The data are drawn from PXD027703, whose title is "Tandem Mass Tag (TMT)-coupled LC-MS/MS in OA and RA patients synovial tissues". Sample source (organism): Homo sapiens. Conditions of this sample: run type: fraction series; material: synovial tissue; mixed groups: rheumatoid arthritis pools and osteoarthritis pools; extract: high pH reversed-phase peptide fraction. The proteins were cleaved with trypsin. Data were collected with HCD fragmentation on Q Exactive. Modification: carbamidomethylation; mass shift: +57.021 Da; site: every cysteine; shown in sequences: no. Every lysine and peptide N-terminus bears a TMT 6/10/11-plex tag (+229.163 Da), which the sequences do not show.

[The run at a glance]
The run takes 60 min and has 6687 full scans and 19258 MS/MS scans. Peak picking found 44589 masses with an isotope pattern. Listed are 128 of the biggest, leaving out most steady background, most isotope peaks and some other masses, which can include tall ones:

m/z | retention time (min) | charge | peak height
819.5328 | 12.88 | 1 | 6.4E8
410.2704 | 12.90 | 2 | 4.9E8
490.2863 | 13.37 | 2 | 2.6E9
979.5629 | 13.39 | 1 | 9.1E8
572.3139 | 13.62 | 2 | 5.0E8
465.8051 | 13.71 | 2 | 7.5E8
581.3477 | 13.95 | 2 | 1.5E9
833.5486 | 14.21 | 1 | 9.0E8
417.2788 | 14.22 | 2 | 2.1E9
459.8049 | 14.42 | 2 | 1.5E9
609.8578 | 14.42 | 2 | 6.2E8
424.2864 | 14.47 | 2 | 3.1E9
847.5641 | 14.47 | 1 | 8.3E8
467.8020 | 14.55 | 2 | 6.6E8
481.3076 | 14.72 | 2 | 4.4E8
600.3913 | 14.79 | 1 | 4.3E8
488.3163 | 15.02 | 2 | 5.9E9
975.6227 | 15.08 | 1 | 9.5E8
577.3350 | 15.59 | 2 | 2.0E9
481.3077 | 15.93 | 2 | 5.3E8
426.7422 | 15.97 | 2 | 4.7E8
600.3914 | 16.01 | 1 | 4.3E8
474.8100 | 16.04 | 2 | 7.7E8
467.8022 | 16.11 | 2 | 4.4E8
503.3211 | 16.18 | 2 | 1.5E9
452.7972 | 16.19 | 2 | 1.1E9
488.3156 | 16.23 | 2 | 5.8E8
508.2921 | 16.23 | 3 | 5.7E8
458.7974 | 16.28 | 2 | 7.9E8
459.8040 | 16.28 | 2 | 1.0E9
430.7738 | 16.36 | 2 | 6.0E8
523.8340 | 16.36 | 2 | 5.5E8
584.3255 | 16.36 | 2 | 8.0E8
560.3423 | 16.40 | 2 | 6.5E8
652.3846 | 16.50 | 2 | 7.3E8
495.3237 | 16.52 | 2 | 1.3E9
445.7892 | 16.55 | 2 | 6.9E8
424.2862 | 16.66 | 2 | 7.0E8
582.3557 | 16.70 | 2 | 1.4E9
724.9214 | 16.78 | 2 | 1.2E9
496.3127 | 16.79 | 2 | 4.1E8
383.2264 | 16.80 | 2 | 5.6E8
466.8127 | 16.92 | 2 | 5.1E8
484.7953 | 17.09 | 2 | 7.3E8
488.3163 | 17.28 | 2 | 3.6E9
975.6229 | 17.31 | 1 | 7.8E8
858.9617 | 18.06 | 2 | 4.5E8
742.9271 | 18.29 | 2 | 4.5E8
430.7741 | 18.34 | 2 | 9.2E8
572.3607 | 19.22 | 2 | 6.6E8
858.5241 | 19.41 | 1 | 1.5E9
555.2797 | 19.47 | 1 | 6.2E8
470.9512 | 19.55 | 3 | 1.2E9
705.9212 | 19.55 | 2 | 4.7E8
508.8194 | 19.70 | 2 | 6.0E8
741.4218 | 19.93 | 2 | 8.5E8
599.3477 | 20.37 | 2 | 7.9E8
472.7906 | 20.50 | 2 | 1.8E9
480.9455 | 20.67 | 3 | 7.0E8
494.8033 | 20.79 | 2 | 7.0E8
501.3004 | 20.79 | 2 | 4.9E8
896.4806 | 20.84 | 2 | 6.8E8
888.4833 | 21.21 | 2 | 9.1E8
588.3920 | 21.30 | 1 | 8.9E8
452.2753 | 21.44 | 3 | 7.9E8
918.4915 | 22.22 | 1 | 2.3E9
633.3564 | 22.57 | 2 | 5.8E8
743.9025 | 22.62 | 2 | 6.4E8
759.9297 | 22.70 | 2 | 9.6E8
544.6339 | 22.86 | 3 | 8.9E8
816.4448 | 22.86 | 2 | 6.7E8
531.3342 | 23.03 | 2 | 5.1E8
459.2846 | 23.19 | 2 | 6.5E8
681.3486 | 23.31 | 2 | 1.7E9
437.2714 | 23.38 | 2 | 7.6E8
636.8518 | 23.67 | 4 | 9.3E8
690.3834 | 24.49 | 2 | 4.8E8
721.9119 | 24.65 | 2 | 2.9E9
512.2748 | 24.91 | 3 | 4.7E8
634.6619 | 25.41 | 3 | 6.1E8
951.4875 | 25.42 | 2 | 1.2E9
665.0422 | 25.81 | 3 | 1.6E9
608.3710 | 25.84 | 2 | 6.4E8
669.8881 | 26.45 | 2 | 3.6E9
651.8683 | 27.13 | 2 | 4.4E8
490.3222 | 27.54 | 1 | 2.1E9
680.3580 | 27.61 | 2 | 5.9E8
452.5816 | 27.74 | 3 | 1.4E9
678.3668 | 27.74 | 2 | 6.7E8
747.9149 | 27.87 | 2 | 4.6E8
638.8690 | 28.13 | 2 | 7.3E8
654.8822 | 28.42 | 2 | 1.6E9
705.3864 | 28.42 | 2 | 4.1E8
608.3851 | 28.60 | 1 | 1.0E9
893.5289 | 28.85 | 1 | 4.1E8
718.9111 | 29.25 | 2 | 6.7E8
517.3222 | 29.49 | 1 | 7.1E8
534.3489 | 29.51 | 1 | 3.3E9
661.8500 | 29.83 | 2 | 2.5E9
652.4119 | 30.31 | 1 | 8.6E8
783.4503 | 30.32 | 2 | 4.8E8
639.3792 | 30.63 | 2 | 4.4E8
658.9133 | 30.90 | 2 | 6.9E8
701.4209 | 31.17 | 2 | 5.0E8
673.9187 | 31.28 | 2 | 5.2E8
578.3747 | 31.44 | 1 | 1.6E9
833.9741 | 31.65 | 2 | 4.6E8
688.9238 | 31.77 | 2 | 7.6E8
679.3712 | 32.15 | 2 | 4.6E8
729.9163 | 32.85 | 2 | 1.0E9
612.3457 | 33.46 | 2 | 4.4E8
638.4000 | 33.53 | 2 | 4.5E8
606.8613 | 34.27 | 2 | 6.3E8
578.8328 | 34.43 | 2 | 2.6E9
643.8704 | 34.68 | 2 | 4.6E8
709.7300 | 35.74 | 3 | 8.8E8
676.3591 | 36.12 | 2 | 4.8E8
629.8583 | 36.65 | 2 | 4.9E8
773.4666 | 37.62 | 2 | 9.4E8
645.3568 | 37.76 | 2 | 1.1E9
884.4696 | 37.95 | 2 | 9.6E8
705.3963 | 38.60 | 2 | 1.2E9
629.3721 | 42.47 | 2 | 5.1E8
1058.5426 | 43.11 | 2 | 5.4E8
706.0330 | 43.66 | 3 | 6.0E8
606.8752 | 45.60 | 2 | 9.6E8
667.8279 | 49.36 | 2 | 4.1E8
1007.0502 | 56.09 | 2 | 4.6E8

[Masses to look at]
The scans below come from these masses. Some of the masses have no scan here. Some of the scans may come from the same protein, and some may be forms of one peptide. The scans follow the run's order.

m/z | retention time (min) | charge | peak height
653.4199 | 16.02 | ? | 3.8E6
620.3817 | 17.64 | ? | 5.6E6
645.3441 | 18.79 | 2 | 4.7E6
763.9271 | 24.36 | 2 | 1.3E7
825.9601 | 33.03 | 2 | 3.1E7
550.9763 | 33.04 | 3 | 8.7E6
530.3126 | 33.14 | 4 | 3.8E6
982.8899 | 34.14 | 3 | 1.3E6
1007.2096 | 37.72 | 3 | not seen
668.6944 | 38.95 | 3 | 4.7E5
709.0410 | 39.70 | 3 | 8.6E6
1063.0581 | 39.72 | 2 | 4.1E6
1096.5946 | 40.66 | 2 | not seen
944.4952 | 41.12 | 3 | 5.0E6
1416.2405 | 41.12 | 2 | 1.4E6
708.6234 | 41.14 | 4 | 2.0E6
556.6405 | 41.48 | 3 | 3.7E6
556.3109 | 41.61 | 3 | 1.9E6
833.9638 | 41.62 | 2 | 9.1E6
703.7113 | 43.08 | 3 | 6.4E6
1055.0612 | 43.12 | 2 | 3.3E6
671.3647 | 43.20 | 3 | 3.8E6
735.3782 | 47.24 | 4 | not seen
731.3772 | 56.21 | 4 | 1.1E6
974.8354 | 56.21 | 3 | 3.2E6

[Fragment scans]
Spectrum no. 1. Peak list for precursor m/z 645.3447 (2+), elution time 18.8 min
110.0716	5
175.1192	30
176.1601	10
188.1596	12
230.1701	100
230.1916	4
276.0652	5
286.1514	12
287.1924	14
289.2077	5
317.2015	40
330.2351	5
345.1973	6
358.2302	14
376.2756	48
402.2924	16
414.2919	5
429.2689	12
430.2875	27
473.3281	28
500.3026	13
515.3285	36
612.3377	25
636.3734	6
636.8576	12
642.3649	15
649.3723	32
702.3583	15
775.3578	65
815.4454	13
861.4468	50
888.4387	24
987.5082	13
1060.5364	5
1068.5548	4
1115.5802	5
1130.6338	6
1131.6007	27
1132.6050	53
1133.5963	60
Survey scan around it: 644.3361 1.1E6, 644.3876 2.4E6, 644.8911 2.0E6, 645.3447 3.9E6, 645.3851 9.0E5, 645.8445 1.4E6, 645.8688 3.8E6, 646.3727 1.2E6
Labelled peaks: 175.1192 y1; 515.3285 y4; 287.1924 b1; 358.2302 b2; 429.2689 b3; 500.3026 b4; 775.3578 b6; 888.4387 b7; 987.5082 b8; 1115.5802 b9; 286.1514 y2-17; 612.3377 y5-18; 330.2351 a2; 230.1701 whole tag
Top hit: GAAACDLVQR, high, 99%
From: Aldehyde dehydrogenase family 16 member A1 (ALDH16A1, Q8IZ83)

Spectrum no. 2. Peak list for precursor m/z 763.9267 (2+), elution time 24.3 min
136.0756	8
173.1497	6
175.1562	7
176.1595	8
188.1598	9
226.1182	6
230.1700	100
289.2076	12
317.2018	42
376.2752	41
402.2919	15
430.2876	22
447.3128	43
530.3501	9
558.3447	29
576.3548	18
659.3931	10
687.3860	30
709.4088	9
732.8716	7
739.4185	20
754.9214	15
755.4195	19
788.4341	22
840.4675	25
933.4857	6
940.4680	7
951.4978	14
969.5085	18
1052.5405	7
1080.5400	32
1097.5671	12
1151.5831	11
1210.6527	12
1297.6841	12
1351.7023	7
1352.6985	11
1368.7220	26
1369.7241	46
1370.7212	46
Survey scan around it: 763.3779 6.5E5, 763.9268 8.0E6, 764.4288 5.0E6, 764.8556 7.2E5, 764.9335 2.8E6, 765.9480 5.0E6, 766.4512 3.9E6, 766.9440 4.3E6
Labelled peaks: 376.2752 y1; 447.3128 y2; 576.3548 y3; 739.4185 y4; 840.4675 y5; 969.5085 y6; 1097.5671 y7; 1210.6527 y8; 317.2018 b1; 430.2876 b2; 558.3447 b3; 687.3860 b4; 788.4341 b5; 951.4978 b6; 1080.5400 b7; 1151.5831 b8; 933.4857 b6-18; 289.2076 a1; 402.2919 a2; 530.3501 a3; 659.3931 a4; 1052.5405 a7; 754.9214 precursor-18(2+); 755.4195 precursor-17(2+); 136.0756 Imm-Y; 230.1700 whole tag
Top hit: SLQETYEAK, high, 99%
From: Septin-6 (SEPTIN6, Q14141) (or a close relative)

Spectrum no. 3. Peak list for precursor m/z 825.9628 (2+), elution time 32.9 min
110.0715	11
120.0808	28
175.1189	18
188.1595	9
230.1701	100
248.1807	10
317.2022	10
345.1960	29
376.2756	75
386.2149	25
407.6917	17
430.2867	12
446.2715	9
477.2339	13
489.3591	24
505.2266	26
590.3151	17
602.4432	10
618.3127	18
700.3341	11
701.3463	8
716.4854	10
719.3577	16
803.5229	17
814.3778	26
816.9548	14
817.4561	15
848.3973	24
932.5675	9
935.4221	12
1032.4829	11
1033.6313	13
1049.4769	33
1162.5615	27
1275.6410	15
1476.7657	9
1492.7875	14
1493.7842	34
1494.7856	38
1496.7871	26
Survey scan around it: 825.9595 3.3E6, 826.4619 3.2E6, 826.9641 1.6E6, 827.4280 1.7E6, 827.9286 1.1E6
Labelled peaks: 376.2756 y1; 489.3591 y2; 602.4432 y3; 716.4854 y4; 803.5229 y5; 932.5675 y6; 345.1960 b1; 505.2266 b2; 618.3127 b3; 719.3577 b4; 848.3973 b5; 935.4221 b6; 1049.4769 b7; 1162.5615 b8; 1275.6410 b9; 701.3463 b4-18; 317.2022 a1; 477.2339 a2; 590.3151 a3; 816.9548 precursor-18(2+); 230.1701 whole tag; 817.4561 precursor-18(2+) iso1
Top hit: DCLTESNLIK, high, 99%
From: Protein-glutamine gamma-glutamyltransferase 2 (TGM2, P21980)

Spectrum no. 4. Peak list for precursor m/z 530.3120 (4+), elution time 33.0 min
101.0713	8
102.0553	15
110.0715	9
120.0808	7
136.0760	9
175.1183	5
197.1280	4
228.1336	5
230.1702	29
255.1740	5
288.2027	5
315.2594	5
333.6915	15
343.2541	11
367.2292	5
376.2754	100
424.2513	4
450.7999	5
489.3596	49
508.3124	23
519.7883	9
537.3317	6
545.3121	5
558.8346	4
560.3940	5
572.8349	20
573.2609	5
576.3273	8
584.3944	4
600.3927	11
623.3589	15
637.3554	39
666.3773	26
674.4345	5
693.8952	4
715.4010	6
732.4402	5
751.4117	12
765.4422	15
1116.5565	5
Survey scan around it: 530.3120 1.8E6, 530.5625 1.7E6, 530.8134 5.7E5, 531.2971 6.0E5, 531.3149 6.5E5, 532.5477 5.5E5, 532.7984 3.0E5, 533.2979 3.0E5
Labelled peaks: 376.2754 y1; 489.3596 y2; 732.4402 y4; 343.2541 b1; 450.7999 b4(2+); 508.3124 b5(2+); 572.8349 b6(2+); 637.3554 b7(2+); 693.8952 b8(2+); 751.4117 b9(2+); 600.3927 y3-17; 315.2594 a1; 101.0713 Imm-Q; 102.0553 Imm-E; 230.1702 whole tag
Top hit: IAEKDEEIDQLK, low, 50% / IAEKDEELDQLK, low, 50%
I/L variants: identical fragment masses.
From: Myosin-2 (MYH2, Q9UKX2) (or a close relative)

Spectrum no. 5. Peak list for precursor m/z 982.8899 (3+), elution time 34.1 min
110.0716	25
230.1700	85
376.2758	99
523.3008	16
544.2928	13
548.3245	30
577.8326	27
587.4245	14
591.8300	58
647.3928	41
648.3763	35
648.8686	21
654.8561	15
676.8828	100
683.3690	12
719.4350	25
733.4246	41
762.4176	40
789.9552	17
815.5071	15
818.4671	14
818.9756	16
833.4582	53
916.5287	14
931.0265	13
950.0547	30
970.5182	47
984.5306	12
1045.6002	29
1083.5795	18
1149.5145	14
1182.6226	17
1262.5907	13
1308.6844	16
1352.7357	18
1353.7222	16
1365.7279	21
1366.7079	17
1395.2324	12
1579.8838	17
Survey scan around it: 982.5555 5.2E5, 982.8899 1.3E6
Labelled peaks: nothing assigned
Top hit: no reliable match

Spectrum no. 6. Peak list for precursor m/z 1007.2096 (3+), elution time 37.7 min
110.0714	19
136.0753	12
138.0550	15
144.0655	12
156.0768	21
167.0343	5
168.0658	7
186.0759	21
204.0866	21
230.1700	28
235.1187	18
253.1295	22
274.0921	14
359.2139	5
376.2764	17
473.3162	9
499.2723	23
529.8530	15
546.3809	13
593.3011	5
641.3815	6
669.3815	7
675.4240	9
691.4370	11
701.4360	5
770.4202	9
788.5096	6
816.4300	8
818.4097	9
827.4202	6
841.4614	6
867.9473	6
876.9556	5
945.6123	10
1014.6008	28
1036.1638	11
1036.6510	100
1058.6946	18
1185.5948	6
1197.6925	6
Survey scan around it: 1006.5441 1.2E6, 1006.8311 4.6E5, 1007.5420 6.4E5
Labelled peaks: 376.2764 y1; 546.3809 y3; 675.4240 y4; 788.5096 y5; 1014.6008 y7; 945.6123 b5; 473.3162 b5(2+); 1058.6946 b6; 529.8530 b6(2+); 138.0550 HexNAc fragment oxonium; 144.0655 HexNAc fragment oxonium; 168.0658 HexNAc-2H2O oxonium; 186.0759 HexNAc-H2O oxonium; 204.0866 HexNAc oxonium; 274.0921 NeuAc-H2O oxonium; 691.4370 Y0(3+); 1036.6510 Y0(2+); 230.1700 whole tag
Top hit: KSATVIPEIEGIK plus O-linked sugar of composition HexNAc1Hex1NeuAc2 (+947.323 Da), site not determined, fairly high, 90%
From: Versican core protein (VCAN, P13611)

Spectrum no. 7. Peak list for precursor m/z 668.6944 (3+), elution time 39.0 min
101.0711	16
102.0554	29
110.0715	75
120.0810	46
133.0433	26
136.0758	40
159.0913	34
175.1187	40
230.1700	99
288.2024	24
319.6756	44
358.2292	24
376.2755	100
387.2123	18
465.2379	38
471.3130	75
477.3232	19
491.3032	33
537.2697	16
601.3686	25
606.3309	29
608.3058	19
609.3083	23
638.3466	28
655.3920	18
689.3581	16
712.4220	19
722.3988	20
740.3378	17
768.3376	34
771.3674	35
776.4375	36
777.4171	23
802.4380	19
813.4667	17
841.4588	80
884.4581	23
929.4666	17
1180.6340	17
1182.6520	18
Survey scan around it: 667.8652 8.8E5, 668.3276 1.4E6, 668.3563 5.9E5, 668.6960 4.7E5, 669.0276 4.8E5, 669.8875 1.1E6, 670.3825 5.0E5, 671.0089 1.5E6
Labelled peaks: 376.2755 y1; 491.3032 y2; 606.3309 y3; 776.4375 y5; 638.3466 b4; 319.6756 b4(2+); 929.4666 b6; 465.2379 b6(2+); 101.0711 Imm-Q; 110.0715 Imm-H; 136.0758 Imm-Y; 159.0913 Imm-W; 230.1700 whole tag
Top hit: VGHDYQWIGLN(deam)DK, high, 99%
From: Versican core protein (VCAN, P13611)

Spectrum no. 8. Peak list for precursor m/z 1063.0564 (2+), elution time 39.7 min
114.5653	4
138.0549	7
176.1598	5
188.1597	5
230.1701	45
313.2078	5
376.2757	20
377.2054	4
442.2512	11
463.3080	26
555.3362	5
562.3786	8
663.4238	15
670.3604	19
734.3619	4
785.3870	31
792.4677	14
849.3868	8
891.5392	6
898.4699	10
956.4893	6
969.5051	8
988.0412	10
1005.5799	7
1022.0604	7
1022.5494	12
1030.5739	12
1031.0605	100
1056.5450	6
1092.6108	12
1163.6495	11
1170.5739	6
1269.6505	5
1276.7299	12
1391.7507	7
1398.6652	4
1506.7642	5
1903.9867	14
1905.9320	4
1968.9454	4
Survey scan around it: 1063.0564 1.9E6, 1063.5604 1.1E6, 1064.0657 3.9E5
Labelled peaks: 376.2757 y1; 463.3080 y2; 562.3786 y3; 663.4238 y4; 792.4677 y5; 891.5392 y6; 1005.5799 y7; 1092.6108 y8; 1163.6495 y9; 1276.7299 y10; 1391.7507 y11; 377.2054 b1; 734.3619 b4; 849.3868 b5; 442.2512 b2-64; 555.3362 b3-64; 670.3604 b4-64; 785.3870 b5-64; 898.4699 b6-64; 969.5051 b7-64; 1056.5450 b8-64; 1269.6505 b10-64; 1031.0605 precursor-64(2+); 230.1701 whole tag
Top hit: M(ox)EIDDLASNVETVSK, high, 99%
From: Myosin-2 (MYH2, Q9UKX2)

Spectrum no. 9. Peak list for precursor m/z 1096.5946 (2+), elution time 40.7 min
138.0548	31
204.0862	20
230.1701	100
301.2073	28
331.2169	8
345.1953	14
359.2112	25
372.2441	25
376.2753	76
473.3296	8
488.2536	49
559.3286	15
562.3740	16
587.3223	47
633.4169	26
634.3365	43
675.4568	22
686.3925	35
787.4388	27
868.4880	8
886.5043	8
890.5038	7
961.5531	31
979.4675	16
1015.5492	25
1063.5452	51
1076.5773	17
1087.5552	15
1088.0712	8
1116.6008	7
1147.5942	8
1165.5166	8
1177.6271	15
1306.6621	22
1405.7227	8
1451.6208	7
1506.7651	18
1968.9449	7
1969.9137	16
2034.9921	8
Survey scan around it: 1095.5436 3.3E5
Labelled peaks: 376.2753 y1; 633.4169 y4; 890.5038 y6; 1076.5773 y7; 1177.6271 y8; 1306.6621 y9; 359.2112 b1; 488.2536 b2; 587.3223 b3; 686.3925 b4; 787.4388 b5; 886.5043 b6; 1015.5492 b7; 1116.6008 b8; 868.4880 b6-18; 331.2169 a1; 559.3286 a3; 1088.0712 precursor-17(2+); 230.1701 whole tag
Top hit: EEVVTVETWQEGSLK, high, 99%
From: Glutathione S-transferase P (GSTP1, P09211)

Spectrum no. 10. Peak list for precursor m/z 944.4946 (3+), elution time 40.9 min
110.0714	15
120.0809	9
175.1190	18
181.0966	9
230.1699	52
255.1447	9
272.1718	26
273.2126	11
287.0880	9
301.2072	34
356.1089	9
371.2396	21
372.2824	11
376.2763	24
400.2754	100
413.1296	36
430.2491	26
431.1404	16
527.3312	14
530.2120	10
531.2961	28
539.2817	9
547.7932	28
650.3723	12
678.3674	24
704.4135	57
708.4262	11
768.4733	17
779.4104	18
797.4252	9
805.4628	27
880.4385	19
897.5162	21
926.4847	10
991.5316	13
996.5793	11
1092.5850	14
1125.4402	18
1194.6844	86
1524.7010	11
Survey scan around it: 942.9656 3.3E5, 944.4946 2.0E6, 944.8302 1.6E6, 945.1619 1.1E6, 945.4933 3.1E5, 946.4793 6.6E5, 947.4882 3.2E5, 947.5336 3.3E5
Labelled peaks: 175.1190 y1; 272.1718 y2; 371.2396 y3; 527.3312 y5; 768.4733 y7; 897.5162 y8; 996.5793 y9; 1194.6844 y11; 301.2072 b1; 400.2754 b2; 708.4262 b5; 1524.7010 b13; 255.1447 y2-17; 273.2126 a1; 372.2824 a2; 431.1404 internal AEDD; 230.1699 whole tag
Top hit: AVPPNNSNAAEDDLPTVELQGVVPR, high, 99%
From: Coagulation factor XIII A chain (F13A1, P00488)

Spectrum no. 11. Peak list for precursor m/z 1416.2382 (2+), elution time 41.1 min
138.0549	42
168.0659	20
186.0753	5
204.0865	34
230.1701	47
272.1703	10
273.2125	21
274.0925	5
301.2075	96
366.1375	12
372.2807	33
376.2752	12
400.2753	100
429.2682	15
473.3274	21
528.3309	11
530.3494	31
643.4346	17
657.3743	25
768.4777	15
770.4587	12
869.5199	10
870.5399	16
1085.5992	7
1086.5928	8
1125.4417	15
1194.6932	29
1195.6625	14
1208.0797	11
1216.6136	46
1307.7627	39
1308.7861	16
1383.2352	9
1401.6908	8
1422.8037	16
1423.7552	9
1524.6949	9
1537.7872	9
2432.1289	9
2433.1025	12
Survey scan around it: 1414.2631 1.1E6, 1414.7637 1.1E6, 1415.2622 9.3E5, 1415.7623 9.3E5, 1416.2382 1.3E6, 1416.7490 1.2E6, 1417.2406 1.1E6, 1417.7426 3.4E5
Same neutral mass as scan 10, at another charge and at about the same time. Shared peaks include scan 10's b1, b2, b13, y2, y7 and y11.
Labelled peaks: 272.1703 y2; 768.4777 y7; 1194.6932 y11; 1307.7627 y12; 1422.8037 y13; 1216.6136 y23(2+); 301.2075 b1; 400.2753 b2; 1524.6949 b13; 1208.0797 y23-17(2+); 273.2125 a1; 372.2807 a2; 230.1701 whole tag
Top hit: AVPPNNSNAAEDDLPTVELQGVVPR, fairly high, 90%
From: Coagulation factor XIII A chain (F13A1, P00488)

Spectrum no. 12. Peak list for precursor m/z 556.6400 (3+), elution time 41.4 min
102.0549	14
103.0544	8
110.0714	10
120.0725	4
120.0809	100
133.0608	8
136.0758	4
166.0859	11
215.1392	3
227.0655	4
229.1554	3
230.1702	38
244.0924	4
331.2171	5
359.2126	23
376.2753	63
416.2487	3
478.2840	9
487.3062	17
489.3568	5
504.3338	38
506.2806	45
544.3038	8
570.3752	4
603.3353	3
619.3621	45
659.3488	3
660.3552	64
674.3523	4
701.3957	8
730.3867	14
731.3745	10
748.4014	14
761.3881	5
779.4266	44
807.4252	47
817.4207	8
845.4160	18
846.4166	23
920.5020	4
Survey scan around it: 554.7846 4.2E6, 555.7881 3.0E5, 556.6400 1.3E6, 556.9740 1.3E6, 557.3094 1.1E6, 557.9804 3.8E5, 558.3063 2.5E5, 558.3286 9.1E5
Labelled peaks: 376.2753 y1; 504.3338 y2; 619.3621 y3; 748.4014 y4; 359.2126 b1; 506.2806 b2; 603.3353 b3; 660.3552 b4; 807.4252 b5; 920.5020 b6; 487.3062 y2-17; 730.3867 y4-18; 731.3745 y4-17; 331.2171 a1; 478.2840 a2; 779.4266 a5; 244.0924 internal N(deam)Q; 102.0549 Imm-E; 120.0809 Imm-F; 230.1702 whole tag
Top hit: EFPGFLEN(deam)QK, high, 99%
From: Protein S100-A10 (S100A10, P60903)

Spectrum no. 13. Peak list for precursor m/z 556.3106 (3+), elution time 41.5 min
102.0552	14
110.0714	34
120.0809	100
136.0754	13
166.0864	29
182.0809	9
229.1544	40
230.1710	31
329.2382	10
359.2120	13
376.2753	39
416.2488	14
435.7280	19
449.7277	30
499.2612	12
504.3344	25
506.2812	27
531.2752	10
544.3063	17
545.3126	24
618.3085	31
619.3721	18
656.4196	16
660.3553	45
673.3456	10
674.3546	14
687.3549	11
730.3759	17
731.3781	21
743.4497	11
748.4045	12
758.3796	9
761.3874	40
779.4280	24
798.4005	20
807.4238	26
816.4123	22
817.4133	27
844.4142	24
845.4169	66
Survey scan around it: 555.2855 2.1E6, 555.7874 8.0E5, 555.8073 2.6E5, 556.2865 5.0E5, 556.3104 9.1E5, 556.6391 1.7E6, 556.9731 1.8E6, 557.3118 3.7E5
Compared with scan 12, the neutral mass is about 0.99 Da lighter. Recurring here: scan 12's b1, b2, b4, b5, y1 and y2.
Labelled peaks: 376.2753 y1; 504.3344 y2; 359.2120 b1; 506.2812 b2; 660.3553 b4; 807.4238 b5; 779.4280 a5; 102.0552 Imm-E; 120.0809 Imm-F; 230.1710 whole tag
Top hit: EFPGFLENQK, high, 99%
From: Protein S100-A10 (S100A10, P60903)

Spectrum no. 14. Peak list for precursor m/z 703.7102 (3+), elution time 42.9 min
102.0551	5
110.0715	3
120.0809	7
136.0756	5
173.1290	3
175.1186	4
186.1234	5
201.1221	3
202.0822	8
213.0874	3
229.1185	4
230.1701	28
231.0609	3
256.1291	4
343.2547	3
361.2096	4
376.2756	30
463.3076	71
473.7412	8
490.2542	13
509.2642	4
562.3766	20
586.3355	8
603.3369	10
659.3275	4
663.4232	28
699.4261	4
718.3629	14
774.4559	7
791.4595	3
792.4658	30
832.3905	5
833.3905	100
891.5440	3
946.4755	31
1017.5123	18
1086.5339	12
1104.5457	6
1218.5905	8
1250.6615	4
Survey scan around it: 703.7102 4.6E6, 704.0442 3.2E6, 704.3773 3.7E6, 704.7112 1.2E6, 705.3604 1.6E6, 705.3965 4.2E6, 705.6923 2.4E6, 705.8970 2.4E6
Relative to scan 8, this peptide measures about 15.99 Da lighter. Shared peaks include scan 8's y1, y2, y3, y4 and y5. Shifted by that mass: scan 8's b1 to 361.2096, b4 to 718.3629, b5 to 833.3905.
Labelled peaks: 376.2756 y1; 463.3076 y2; 562.3766 y3; 663.4232 y4; 792.4658 y5; 361.2096 b1; 490.2542 b2; 603.3369 b3; 718.3629 b4; 833.3905 b5; 946.4755 b6; 1017.5123 b7; 1104.5457 b8; 1218.5905 b9; 774.4559 y5-18; 1086.5339 b8-18; 173.1290 internal TV-28; 201.1221 internal TV; 202.0822 internal SN; 229.1185 internal ID; 231.0609 internal DD; 102.0551 Imm-E; 230.1701 whole tag
Top hit: MEIDDLASNVETVSK, high, 99%
From: Myosin-2 (MYH2, Q9UKX2)

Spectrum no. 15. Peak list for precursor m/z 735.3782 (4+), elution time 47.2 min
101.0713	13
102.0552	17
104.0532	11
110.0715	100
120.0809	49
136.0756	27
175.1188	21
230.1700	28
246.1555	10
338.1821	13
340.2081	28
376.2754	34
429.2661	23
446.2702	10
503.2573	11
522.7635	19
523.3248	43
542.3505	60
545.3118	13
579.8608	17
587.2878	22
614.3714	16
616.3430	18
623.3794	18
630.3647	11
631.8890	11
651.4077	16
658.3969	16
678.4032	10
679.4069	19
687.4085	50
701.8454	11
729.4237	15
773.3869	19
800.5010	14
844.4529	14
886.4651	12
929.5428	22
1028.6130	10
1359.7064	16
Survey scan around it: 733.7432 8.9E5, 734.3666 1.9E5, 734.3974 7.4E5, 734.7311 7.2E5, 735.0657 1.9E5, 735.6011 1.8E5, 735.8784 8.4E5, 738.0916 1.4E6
Labelled peaks: 175.1188 y1; 246.1555 y2; 503.2573 y4; 616.3430 y5; 729.4237 y6; 844.4529 y7; 523.3248 b5(2+); 579.8608 b6(2+); 623.3794 b7(2+); 687.4085 b8(2+); 1028.6130 b5-17; 614.3714 b7-18(2+); 678.4032 b8-18(2+); 101.0713 Imm-Q; 102.0552 Imm-E; 104.0532 Imm-M; 230.1700 whole tag
Top hit: KLETDISQMQGEM(ox)EDILQEAR, medium, 70% / KLETDISQM(ox)QGEMEDILQEAR, very low, 30%
The site of the modification is ambiguous.
From: Myosin-2 (MYH2, Q9UKX2)

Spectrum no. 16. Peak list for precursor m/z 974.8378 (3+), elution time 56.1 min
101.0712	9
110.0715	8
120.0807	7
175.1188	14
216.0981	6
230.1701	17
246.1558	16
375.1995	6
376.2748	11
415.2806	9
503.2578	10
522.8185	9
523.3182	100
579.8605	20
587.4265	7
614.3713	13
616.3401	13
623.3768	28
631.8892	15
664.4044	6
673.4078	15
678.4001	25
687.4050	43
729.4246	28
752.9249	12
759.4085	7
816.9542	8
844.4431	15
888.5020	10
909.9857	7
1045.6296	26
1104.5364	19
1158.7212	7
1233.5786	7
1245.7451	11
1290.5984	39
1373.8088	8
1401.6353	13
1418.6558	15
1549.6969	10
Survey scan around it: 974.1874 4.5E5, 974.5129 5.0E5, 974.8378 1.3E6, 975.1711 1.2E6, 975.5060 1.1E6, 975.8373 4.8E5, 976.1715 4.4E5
Labelled peaks: 175.1188 y1; 246.1558 y2; 375.1995 y3; 503.2578 y4; 616.3401 y5; 729.4246 y6; 1104.5364 y9; 1233.5786 y10; 1290.5984 y11; 1418.6558 y12; 1549.6969 y13; 587.4265 b1; 415.2806 b3(2+); 1045.6296 b5; 523.3182 b5(2+); 1158.7212 b6; 579.8605 b6(2+); 1245.7451 b7; 623.3768 b7(2+); 1373.8088 b8; 687.4050 b8(2+); 752.9249 b9(2+); 816.9542 b10(2+); 909.9857 b12(2+); 1401.6353 y12-17; 614.3713 b7-18(2+); 678.4001 b8-18(2+); 216.0981 internal SQ; 101.0712 Imm-Q; 230.1701 whole tag
Top hit: KLETDISQMQGEMEDILQEAR, high, 99%
From: Myosin-2 (MYH2, Q9UKX2)

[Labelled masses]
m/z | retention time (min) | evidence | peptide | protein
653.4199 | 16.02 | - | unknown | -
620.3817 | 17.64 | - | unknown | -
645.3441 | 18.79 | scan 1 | GAAACDLVQR | ALDH16A1
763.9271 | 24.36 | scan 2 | SLQETYEAK | SEPTIN6 (or a close relative)
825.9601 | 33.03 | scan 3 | DCLTESNLIK | TGM2
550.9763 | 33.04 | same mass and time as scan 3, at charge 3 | DCLTESNLIK | TGM2
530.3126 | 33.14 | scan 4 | IAEKDEEIDQLK (I or L uncertain) | MYH2 (or a close relative)
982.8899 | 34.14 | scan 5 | unknown | -
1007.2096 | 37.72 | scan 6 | KSATVIPEIEGIK + O-linked sugar of composition HexNAc1Hex1NeuAc2 (+947.323 Da) (site open) | VCAN
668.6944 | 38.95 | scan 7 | VGHDYQWIGLN(deam)DK | VCAN
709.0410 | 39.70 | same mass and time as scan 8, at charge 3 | M(ox)EIDDLASNVETVSK | MYH2
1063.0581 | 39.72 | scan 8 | M(ox)EIDDLASNVETVSK | MYH2
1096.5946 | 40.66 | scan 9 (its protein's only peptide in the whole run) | EEVVTVETWQEGSLK | GSTP1 (rests on one peptide)
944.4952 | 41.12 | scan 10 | AVPPNNSNAAEDDLPTVELQGVVPR | F13A1
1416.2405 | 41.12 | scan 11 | AVPPNNSNAAEDDLPTVELQGVVPR | F13A1
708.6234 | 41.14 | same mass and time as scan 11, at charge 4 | AVPPNNSNAAEDDLPTVELQGVVPR | F13A1
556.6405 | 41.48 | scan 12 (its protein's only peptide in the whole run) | EFPGFLEN(deam)QK | S100A10 (rests on one peptide)
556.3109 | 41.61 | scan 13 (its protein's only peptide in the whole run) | EFPGFLENQK | S100A10 (rests on one peptide)
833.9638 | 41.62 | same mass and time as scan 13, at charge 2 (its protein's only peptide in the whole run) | EFPGFLENQK | S100A10 (rests on one peptide)
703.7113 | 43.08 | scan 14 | MEIDDLASNVETVSK | MYH2
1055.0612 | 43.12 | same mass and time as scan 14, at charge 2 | MEIDDLASNVETVSK | MYH2
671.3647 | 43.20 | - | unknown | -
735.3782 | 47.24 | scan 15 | KLETDISQMQGEM(ox)EDILQEAR (site uncertain) | MYH2
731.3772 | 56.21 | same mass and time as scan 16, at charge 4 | KLETDISQMQGEMEDILQEAR | MYH2
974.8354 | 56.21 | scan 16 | KLETDISQMQGEMEDILQEAR | MYH2

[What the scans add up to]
- Scans 4, 8, 14, 15 and 16: 3 peptides of Myosin-2 (MYH2, Q9UKX2). These scans cover residues 1232-1246, 1582-1593 and 1735-1755 of its 1941 residues. 1 of the peptides could also come from a close relative.
- Scans 6 and 7: 2 peptides of Versican core protein (VCAN, P13611). These scans cover residues 2698-2710 and 3219-3231 of its 3396 residues.